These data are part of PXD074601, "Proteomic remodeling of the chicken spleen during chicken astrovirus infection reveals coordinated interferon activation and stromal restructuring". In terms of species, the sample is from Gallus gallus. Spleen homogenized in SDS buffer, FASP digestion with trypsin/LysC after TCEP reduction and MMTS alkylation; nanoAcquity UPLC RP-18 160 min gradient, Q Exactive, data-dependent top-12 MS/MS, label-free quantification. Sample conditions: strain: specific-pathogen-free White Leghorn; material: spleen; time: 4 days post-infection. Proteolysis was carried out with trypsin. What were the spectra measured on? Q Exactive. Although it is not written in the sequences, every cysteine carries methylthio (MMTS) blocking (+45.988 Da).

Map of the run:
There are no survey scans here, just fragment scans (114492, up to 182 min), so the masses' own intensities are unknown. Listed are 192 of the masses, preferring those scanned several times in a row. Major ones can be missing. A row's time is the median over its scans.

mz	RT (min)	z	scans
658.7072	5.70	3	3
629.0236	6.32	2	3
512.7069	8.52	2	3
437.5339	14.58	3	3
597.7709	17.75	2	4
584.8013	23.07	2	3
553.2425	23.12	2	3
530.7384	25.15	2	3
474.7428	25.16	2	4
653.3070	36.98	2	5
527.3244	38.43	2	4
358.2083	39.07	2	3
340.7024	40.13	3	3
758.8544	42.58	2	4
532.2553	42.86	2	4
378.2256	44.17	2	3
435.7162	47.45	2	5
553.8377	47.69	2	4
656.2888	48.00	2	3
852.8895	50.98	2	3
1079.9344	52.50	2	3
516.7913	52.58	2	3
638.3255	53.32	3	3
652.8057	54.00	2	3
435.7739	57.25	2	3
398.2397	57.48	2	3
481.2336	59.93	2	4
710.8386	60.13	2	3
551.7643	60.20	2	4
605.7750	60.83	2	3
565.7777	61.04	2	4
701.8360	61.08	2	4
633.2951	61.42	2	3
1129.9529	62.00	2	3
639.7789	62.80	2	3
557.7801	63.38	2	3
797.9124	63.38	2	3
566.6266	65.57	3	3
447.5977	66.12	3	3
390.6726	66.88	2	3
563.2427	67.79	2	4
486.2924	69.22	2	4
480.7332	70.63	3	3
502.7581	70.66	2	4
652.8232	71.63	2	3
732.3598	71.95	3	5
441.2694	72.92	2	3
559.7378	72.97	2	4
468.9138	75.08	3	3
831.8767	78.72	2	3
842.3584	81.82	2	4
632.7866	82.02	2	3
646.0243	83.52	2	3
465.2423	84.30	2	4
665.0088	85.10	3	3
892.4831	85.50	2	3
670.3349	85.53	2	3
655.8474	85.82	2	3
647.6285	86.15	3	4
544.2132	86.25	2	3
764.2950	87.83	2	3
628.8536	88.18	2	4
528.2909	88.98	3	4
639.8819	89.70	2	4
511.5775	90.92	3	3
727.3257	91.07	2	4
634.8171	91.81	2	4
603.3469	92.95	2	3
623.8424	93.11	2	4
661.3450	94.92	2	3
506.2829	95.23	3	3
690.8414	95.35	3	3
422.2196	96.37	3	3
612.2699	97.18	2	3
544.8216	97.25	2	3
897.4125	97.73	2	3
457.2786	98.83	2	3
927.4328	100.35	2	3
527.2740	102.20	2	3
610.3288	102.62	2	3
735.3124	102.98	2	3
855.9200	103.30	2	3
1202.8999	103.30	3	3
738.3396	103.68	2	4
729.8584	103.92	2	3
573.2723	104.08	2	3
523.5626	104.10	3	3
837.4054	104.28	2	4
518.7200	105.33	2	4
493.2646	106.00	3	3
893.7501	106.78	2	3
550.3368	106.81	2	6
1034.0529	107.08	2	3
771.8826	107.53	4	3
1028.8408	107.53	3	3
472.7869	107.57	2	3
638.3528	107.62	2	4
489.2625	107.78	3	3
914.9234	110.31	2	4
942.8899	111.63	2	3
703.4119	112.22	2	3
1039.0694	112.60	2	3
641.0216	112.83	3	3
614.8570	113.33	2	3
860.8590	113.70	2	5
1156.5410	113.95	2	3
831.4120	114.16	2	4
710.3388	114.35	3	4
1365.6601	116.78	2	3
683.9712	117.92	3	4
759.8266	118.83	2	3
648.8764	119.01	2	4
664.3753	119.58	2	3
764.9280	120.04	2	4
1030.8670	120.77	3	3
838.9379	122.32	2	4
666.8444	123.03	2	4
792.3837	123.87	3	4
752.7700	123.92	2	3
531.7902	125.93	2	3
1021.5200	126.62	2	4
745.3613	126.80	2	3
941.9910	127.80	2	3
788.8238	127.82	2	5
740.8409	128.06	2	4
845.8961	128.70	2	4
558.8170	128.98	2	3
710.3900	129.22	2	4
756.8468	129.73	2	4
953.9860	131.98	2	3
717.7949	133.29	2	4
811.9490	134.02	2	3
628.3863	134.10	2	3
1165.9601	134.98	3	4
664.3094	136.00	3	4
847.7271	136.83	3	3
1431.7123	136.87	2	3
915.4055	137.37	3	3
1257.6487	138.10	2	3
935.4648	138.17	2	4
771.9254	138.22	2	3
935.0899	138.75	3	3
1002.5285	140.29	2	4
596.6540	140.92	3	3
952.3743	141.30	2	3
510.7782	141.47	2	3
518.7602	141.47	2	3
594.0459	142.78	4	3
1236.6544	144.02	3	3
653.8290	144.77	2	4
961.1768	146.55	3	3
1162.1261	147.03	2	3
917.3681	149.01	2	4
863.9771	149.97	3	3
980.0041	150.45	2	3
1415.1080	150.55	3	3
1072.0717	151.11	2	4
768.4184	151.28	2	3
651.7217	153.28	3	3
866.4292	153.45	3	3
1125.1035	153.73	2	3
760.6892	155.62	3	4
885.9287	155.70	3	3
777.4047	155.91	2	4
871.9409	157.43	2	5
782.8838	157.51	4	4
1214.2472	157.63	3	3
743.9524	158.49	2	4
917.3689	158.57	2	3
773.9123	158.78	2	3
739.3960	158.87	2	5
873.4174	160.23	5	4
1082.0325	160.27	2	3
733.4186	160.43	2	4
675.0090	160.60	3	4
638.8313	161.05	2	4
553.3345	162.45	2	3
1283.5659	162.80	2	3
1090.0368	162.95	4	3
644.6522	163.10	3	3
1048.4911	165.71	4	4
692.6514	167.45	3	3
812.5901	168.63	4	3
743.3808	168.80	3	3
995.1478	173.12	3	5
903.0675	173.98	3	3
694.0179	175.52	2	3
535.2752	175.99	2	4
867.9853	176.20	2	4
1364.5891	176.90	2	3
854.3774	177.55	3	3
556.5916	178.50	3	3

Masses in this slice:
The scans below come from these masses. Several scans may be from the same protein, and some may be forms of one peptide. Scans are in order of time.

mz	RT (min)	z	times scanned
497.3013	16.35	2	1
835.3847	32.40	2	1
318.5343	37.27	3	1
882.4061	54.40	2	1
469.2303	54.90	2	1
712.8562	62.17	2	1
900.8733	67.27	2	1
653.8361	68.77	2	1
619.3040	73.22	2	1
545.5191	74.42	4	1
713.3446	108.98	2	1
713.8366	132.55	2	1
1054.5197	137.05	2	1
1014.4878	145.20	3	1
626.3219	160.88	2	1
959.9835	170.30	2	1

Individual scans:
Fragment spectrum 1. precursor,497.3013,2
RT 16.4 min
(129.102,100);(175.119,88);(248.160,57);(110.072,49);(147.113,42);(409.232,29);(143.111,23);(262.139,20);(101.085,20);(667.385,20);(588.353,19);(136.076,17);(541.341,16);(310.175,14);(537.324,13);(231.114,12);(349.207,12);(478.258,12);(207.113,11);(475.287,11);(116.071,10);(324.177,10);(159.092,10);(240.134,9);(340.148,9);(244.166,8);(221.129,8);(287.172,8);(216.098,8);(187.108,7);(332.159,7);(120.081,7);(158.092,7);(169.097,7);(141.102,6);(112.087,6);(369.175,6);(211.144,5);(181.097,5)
Proposed peptide: unknown

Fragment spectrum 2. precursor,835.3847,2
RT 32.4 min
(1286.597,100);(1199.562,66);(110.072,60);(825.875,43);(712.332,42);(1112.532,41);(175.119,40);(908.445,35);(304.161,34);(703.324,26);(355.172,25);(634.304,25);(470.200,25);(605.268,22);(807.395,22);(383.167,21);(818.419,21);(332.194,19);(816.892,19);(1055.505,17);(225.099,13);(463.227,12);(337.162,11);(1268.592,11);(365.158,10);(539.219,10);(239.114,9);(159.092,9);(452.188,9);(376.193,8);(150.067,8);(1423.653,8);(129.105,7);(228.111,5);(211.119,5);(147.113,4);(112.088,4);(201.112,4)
Proposed peptide: GSTHSSGFTSSGISGGSR selected as M+1 [99%]
From: Interferon alpha inducible protein 6 (ISG12(2), Q6IEC5)
Fragment ions:
- y14, 1286.60
- y13, 1199.56
- imm(H), 110.07
- parent-H2O++, 825.88
- y15++, 712.33
- y12, 1112.53
- y1, 175.12
- y10, 908.45
- a4, 355.17
- b5, 470.20
- y9, 807.40
- b4, 383.17
- y11, 1055.51
- int(HS), 225.10
- y5, 463.23
- y14-H2O, 1268.59
- b4-H2O, 365.16
- b6-H2O, 539.22
- int(TH), 239.11
- b5-H2O, 452.19
- y4, 376.19
- y15, 1423.65
- int(TH-CO), 211.12
- imm(R-NH3), 112.09

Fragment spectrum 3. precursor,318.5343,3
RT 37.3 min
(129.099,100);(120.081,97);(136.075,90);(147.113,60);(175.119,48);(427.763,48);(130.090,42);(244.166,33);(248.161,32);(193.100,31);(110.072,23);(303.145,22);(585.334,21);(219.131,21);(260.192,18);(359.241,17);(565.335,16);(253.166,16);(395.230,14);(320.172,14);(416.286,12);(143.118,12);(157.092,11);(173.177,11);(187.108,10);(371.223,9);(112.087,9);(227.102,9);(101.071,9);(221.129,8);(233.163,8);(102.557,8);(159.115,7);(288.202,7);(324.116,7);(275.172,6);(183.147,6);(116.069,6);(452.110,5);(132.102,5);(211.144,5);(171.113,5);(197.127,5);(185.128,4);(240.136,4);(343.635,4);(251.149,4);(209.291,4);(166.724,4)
Proposed peptide: VLRPELAR [90%]
From: Ubiquitin conjugating enzyme E2 L6 (UBE2L6, A0A8V1AAY3)
Fragment ions:
- y1, 175.12
- y7++, 427.76
- y5, 585.33
- y3, 359.24
- y6++, 371.22
- imm(R-NH3), 112.09

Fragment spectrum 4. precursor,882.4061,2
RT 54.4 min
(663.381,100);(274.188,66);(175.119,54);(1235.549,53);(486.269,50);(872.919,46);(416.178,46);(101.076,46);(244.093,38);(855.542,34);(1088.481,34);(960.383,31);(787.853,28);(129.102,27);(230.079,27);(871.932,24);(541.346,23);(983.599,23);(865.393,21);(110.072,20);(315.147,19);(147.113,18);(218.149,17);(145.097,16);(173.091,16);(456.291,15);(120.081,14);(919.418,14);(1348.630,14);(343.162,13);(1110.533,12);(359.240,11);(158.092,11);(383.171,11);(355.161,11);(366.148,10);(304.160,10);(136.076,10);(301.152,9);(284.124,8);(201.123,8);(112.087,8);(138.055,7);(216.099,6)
Proposed peptide: TAQDIFKDDEDGPNAK [99%]
From: X-ray repair cross-complementing protein 5 (XRCC5, A0A8V0ZIP8)
Fragment ions:
- y11, 1235.55
- y5, 486.27
- b4, 416.18
- y10, 1088.48
- y9, 960.38
- y14-NH3++, 787.85
- y1-H2O, 129.10
- y1, 147.11
- y2, 218.15
- a2, 145.10
- b2, 173.09
- imm(F), 120.08
- y12, 1348.63
- b3, 301.15
- b3-NH3, 284.12
- y2-NH3, 201.12

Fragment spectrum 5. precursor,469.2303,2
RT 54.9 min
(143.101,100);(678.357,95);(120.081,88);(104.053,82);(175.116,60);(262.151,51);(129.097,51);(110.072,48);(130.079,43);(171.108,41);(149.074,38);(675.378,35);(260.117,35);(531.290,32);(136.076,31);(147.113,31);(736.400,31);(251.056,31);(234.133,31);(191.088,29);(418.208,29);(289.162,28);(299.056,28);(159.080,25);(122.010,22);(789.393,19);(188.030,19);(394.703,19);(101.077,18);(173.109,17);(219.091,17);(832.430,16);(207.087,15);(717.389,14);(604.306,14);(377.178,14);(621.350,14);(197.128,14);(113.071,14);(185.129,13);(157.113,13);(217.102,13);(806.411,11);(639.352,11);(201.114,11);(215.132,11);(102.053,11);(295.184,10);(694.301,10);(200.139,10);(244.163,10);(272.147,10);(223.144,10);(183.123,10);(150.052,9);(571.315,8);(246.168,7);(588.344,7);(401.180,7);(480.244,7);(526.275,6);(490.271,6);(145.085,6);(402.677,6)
Proposed peptide: QMFLENR [90%]
From: StAR-related lipid transfer protein 9 (STARD9, A0A8V0Z4Q4)
Fragment ions:
- y5, 678.36
- imm(F), 120.08
- imm(M), 104.05
- y4, 531.29
- y3, 418.21
- y2, 289.16
- y3-NH3, 401.18

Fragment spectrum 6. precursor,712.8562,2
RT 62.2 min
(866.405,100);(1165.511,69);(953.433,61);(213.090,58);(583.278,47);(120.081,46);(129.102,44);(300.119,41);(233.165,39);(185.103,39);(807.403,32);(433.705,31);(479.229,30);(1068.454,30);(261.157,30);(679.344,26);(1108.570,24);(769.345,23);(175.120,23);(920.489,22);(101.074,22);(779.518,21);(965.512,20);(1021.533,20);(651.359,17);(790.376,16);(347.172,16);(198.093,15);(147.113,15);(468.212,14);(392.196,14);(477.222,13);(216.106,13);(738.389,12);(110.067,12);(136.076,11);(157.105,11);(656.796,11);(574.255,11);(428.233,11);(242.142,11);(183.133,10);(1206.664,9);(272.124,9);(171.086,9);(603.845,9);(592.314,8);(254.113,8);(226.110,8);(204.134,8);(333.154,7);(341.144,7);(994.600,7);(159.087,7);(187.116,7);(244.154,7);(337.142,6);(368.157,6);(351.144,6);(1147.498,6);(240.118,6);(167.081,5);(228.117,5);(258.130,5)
Proposed peptide: GGTTSTIQSISMGGK [99%]
From: Interferon alpha inducible protein 6 (ISG12(2), Q6IEC5)
Fragment ions:
- y1-H2O, 129.10
- y8, 807.40
- y5, 479.23
- y3, 261.16
- y7, 679.34
- y11, 1108.57
- y9, 920.49
- y10, 1021.53
- y8-NH3, 790.38
- y1, 147.11
- y4, 392.20
- y6, 592.31
- y2, 204.13

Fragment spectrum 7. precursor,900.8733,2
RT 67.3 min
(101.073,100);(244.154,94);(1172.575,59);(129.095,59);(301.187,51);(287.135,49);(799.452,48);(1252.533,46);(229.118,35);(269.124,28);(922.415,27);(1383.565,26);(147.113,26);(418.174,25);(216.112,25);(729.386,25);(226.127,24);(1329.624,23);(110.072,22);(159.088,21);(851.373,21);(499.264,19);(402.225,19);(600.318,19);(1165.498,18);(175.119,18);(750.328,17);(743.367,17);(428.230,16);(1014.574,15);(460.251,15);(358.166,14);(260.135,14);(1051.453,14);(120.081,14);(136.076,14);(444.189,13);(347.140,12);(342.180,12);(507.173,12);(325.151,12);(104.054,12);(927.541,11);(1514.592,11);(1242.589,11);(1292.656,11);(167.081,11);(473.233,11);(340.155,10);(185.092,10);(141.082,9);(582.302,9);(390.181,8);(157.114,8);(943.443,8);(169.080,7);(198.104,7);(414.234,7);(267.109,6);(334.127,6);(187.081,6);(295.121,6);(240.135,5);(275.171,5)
Proposed peptide: ASQMMSNEATSCGGGVPK [95%]
From: Interferon alpha inducible protein 6 (ISG12(2), Q6IEC5)
Fragment ions:
- b3, 287.14
- y13, 1252.53
- b3-H2O, 269.12
- y10, 922.42
- y14, 1383.57
- y1, 147.11
- b4, 418.17
- y9, 851.37
- y12, 1165.50
- y8, 750.33
- y11, 1051.45
- int(SQM), 347.14
- imm(M), 104.05
- y15, 1514.59
- a4, 390.18

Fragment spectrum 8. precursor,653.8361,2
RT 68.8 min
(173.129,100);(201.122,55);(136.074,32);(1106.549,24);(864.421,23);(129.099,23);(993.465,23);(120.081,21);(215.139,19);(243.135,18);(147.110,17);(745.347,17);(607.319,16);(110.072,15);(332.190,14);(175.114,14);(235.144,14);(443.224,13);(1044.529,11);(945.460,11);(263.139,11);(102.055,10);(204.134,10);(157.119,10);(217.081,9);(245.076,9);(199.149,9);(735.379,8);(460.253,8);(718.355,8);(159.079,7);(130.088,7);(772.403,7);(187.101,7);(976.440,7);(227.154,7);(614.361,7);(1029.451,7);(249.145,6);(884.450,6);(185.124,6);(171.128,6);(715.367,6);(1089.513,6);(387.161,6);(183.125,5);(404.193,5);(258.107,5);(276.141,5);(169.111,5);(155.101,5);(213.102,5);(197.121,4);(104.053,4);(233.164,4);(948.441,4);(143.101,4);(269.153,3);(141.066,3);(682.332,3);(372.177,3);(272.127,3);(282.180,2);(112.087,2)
Proposed peptide: SILEEQFQQGK [99%]
From: 40S ribosomal protein S8 (RPS8, A0A8V1A8R2)
Fragment ions:
- a2, 173.13
- b2, 201.12
- y9, 1106.55
- y7, 864.42
- y8, 993.47
- imm(F), 120.08
- int(LE-CO), 215.14
- int(LE), 243.14
- y1, 147.11
- y5, 607.32
- y3, 332.19
- y4-NH3, 443.22
- imm(E), 102.06
- y2, 204.13
- y6, 735.38
- y4, 460.25
- y6-NH3, 718.36
- y1-NH3, 130.09
- y8-NH3, 976.44
- y9-NH3, 1089.51
- int(QFQ), 404.19
- int(EQ), 258.11
- int(LEE), 372.18

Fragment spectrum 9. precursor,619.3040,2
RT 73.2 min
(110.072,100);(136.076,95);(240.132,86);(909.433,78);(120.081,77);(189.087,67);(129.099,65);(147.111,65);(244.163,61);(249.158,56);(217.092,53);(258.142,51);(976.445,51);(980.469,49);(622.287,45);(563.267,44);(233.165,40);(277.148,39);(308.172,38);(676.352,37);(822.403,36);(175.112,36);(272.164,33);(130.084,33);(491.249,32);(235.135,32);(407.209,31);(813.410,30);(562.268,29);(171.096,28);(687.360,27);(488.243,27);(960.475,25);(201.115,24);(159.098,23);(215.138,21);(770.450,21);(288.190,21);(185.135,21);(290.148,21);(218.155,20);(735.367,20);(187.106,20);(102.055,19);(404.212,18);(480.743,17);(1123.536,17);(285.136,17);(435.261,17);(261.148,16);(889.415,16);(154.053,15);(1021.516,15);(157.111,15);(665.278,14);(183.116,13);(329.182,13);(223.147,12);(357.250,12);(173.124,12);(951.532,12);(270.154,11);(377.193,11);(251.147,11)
Proposed peptide: GSLASSIMSGEAK [90%]
From: Interferon alpha inducible protein 6 (ISG12(2), Q6IEC5)
Fragment ions:
- b3-H2O, 240.13
- y9, 909.43
- y1, 147.11
- b3, 258.14
- y10, 980.47
- y6, 622.29
- y8, 822.40
- y1-NH3, 130.08
- y5, 491.25
- y7, 735.37
- imm(E), 102.06
- y4, 404.21
- b4, 329.18

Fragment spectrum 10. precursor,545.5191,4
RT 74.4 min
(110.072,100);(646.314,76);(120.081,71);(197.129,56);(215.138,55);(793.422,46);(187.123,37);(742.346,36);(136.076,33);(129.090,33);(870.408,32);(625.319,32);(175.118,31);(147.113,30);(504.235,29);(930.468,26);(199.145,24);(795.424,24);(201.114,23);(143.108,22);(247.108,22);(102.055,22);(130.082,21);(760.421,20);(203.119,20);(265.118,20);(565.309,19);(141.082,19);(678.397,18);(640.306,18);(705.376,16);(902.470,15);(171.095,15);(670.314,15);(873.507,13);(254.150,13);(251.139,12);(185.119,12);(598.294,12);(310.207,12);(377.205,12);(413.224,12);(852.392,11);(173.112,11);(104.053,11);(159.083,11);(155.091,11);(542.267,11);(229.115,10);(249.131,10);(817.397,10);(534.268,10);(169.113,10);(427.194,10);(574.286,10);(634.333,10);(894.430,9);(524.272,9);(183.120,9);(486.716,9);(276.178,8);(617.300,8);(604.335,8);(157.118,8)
Proposed peptide: ELSERPEAFLHQAEEHTR [99%]
From: Ubiquitin conjugating enzyme E2 L6 (UBE2L6, A0A8V1AAY3)
Fragment ions:
- imm(H), 110.07
- y16+++, 646.31
- imm(F), 120.08
- a2, 215.14
- y6, 742.35
- y7, 870.41
- y1, 175.12
- y8++, 504.24
- a1, 102.06
- y3, 413.22
- y7-H2O, 852.39
- y4, 542.27
- y7-NH3++, 427.19
- y14+++, 574.29
- b8-H2O, 894.43
- y15+++, 617.30

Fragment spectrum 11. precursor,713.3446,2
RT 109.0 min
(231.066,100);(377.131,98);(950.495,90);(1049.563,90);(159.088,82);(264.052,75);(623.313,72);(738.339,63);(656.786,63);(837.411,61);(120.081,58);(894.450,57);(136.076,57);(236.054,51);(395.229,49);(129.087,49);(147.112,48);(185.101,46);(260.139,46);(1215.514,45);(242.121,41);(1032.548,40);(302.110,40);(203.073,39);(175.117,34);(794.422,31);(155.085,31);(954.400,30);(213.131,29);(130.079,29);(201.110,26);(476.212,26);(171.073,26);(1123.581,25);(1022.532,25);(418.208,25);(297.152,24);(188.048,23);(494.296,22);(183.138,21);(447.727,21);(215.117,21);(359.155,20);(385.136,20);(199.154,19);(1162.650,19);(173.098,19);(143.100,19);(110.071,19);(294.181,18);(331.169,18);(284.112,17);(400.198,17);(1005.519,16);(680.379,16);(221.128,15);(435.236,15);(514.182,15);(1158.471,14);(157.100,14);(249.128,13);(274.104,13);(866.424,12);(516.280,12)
Proposed peptide: NCIVLVDSTPYR [99%]
From: 40S ribosomal protein S8 (RPS8, A0A8V1A8R2)
Fragment ions:
- b3, 377.13
- y8, 950.50
- y9, 1049.56
- b2, 264.05
- y5, 623.31
- y6, 738.34
- y7, 837.41
- imm(Y), 136.08
- a2, 236.05
- y9-NH3, 1032.55
- y1, 175.12
- y3-NH3, 418.21
- y10, 1162.65
- y3, 435.24
- y9-H2O++, 516.28
Probably mixed in: DDATEVNWVTFK [z=2] - y1 147.11, y2 294.18, y3 395.23, y4 494.30, y5 680.38, y6 794.42, y8 1022.53, y9 1123.58

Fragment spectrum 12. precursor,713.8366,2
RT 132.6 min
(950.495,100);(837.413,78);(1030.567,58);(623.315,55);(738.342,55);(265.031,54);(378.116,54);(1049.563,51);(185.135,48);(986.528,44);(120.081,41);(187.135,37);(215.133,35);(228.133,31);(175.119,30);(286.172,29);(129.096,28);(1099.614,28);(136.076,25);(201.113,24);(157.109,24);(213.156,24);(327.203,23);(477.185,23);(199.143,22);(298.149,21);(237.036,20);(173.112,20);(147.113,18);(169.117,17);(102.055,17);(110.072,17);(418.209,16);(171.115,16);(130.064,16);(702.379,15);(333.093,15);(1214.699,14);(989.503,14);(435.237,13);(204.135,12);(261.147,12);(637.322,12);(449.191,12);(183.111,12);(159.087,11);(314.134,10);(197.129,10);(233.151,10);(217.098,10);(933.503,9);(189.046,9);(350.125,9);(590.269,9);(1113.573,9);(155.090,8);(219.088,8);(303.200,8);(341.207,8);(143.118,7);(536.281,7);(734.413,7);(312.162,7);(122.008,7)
Relative to scan 11, this peptide measures about 0.98 Da heavier. The peaks in common include scan 11's y1, y3, y5, y6, y7, y8 and y9. Moved by the same mass: scan 11's b2 to 265.03, b3 to 378.12.
Proposed peptide: N[Deamidated]CIVLVDSTPYR [99%]
From: 40S ribosomal protein S8 (RPS8, A0A8V1A8R2)
Fragment ions:
- y8, 950.50
- y7, 837.41
- y5, 623.32
- y6, 738.34
- b2, 265.03
- b3, 378.12
- y9, 1049.56
- y1, 175.12
- imm(Y), 136.08
- y1-H2O, 157.11
- b4, 477.19
- a2, 237.04
- y3-NH3, 418.21
- y3, 435.24
- a4, 449.19
- a3, 350.13
- b5, 590.27
- y4, 536.28

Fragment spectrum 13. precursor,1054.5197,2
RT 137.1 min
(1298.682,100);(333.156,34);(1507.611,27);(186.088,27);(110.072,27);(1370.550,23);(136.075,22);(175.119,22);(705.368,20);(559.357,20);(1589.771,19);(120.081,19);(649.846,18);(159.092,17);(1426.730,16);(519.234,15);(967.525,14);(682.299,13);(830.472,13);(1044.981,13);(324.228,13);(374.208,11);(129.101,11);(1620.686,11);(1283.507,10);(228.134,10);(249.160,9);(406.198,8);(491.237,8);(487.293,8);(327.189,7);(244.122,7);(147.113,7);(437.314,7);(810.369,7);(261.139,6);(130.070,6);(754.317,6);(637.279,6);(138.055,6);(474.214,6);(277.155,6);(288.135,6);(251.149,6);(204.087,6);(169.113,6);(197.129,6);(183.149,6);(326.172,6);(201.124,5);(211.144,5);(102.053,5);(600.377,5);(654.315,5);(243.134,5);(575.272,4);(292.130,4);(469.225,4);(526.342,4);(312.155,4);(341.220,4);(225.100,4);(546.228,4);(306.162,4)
Proposed peptide: ANFWYQPSFHGVDLSALR [99%]
From: Histone-arginine methyltransferase CARM1 (PRMT4, A0A2D3I4C6)
Fragment ions:
- y12, 1298.68
- b3, 333.16
- b2, 186.09
- imm(H), 110.07
- imm(Y), 136.08
- y1, 175.12
- y13-NH3++, 705.37
- y5, 559.36
- imm(F), 120.08
- y12++, 649.85
- imm(W), 159.09
- y13, 1426.73
- b4, 519.23
- y9, 967.53
- b5, 682.30
- y8, 830.47
- a4, 491.24
- int(LS), 201.12
- int(YQ), 292.13

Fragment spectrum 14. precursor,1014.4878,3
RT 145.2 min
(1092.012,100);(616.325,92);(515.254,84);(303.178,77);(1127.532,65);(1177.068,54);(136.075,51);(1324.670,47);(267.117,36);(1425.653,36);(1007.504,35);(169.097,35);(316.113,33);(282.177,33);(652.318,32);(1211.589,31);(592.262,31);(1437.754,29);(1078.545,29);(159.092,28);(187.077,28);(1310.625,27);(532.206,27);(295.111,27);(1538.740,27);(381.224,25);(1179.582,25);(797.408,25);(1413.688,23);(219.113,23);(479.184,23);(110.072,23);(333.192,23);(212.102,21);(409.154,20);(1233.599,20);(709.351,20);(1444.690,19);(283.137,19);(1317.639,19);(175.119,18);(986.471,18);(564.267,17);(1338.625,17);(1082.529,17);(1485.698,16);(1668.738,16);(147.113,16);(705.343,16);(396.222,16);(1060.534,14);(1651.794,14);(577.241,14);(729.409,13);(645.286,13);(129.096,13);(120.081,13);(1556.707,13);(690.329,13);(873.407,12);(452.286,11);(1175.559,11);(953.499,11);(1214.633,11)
Proposed peptide: unassigned

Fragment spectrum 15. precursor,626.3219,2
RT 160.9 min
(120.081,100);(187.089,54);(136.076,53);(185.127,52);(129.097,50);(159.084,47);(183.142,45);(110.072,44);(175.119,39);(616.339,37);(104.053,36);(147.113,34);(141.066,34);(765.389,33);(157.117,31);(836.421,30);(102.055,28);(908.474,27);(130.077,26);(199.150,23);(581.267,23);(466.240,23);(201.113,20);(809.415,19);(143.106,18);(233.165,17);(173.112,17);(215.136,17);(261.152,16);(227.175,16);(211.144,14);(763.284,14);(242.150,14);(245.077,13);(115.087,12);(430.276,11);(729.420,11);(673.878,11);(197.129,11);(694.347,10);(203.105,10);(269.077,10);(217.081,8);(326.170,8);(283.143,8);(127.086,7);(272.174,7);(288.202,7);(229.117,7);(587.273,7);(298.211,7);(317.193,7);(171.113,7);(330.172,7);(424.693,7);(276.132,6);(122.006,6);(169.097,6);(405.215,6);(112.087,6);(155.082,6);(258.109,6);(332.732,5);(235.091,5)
Proposed peptide: no reliable match

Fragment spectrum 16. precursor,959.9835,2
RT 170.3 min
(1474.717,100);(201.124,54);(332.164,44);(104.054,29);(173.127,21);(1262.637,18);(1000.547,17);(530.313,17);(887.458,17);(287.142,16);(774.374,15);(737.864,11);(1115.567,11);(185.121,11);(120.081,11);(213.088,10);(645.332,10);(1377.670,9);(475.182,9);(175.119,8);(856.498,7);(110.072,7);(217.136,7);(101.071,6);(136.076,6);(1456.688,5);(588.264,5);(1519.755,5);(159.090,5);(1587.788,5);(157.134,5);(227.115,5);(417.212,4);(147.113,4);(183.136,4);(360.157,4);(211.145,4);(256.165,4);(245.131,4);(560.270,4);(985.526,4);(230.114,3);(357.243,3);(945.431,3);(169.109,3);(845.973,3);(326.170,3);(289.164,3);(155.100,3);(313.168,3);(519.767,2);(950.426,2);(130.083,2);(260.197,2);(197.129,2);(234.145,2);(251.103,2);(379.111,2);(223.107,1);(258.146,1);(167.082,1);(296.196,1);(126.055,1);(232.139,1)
Proposed peptide: SLMLPDFDLLEDIQNR [99%]
From: X-ray repair cross-complementing protein 5 (XRCC5, A0A8V0ZIP8)
Fragment ions:
- y12, 1474.72
- b2, 201.12
- b3, 332.16
- imm(M), 104.05
- a2, 173.13
- y10, 1262.64
- y8, 1000.55
- y7, 887.46
- y6, 774.37
- y12++, 737.86
- y9, 1115.57
- imm(F), 120.08
- int(PD), 213.09
- y5, 645.33
- y11, 1377.67
- int(PDFD), 475.18
- y1, 175.12
- int(LM-CO), 217.14
- imm(Q), 101.07
- int(PDFDL), 588.26
- y13, 1587.79
- int(PDF), 360.16
- int(LP), 211.15
- int(LM), 245.13
- int(LPD), 326.17
- y2, 289.16

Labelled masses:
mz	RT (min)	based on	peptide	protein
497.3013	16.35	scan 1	unknown	-
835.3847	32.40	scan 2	GSTHSSGFTSSGISGGSR selected as M+1	ISG12(2)
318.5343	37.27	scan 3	VLRPELAR	UBE2L6
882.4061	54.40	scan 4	TAQDIFKDDEDGPNAK	XRCC5
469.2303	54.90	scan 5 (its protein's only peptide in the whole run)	QMFLENR	STARD9 (rests on one peptide)
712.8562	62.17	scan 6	GGTTSTIQSISMGGK	ISG12(2)
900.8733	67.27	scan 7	ASQMMSNEATSCGGGVPK	ISG12(2)
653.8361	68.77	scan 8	SILEEQFQQGK	RPS8
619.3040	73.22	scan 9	GSLASSIMSGEAK	ISG12(2)
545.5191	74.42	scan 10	ELSERPEAFLHQAEEHTR	UBE2L6
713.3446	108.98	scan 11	NCIVLVDSTPYR	RPS8
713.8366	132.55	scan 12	N[Deamidated]CIVLVDSTPYR	RPS8
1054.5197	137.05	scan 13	ANFWYQPSFHGVDLSALR	PRMT4
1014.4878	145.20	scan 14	unknown	-
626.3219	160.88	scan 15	unknown	-
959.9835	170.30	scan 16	SLMLPDFDLLEDIQNR	XRCC5

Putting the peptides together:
- Scans 2, 6, 7 and 9: 4 peptides of Interferon alpha inducible protein 6 (ISG12(2), Q6IEC5). These scans cover residues 19-31 and 53-103 of its 107 residues.
- Scans 3 and 10: 2 peptides of Ubiquitin conjugating enzyme E2 L6 (UBE2L6, A0A8V1AAY3). These scans cover residues 175-200 of its 212 residues.
- Scans 4 and 16: 2 peptides of X-ray repair cross-complementing protein 5 (XRCC5, A0A8V0ZIP8). These scans cover residues 120-135 and 587-602 of its 768 residues.
- Scans 8, 11 and 12: 2 peptides of 40S ribosomal protein S8 (RPS8, A0A8V1A8R2). These scans cover residues 158-169 and 219-229 of its 267 residues.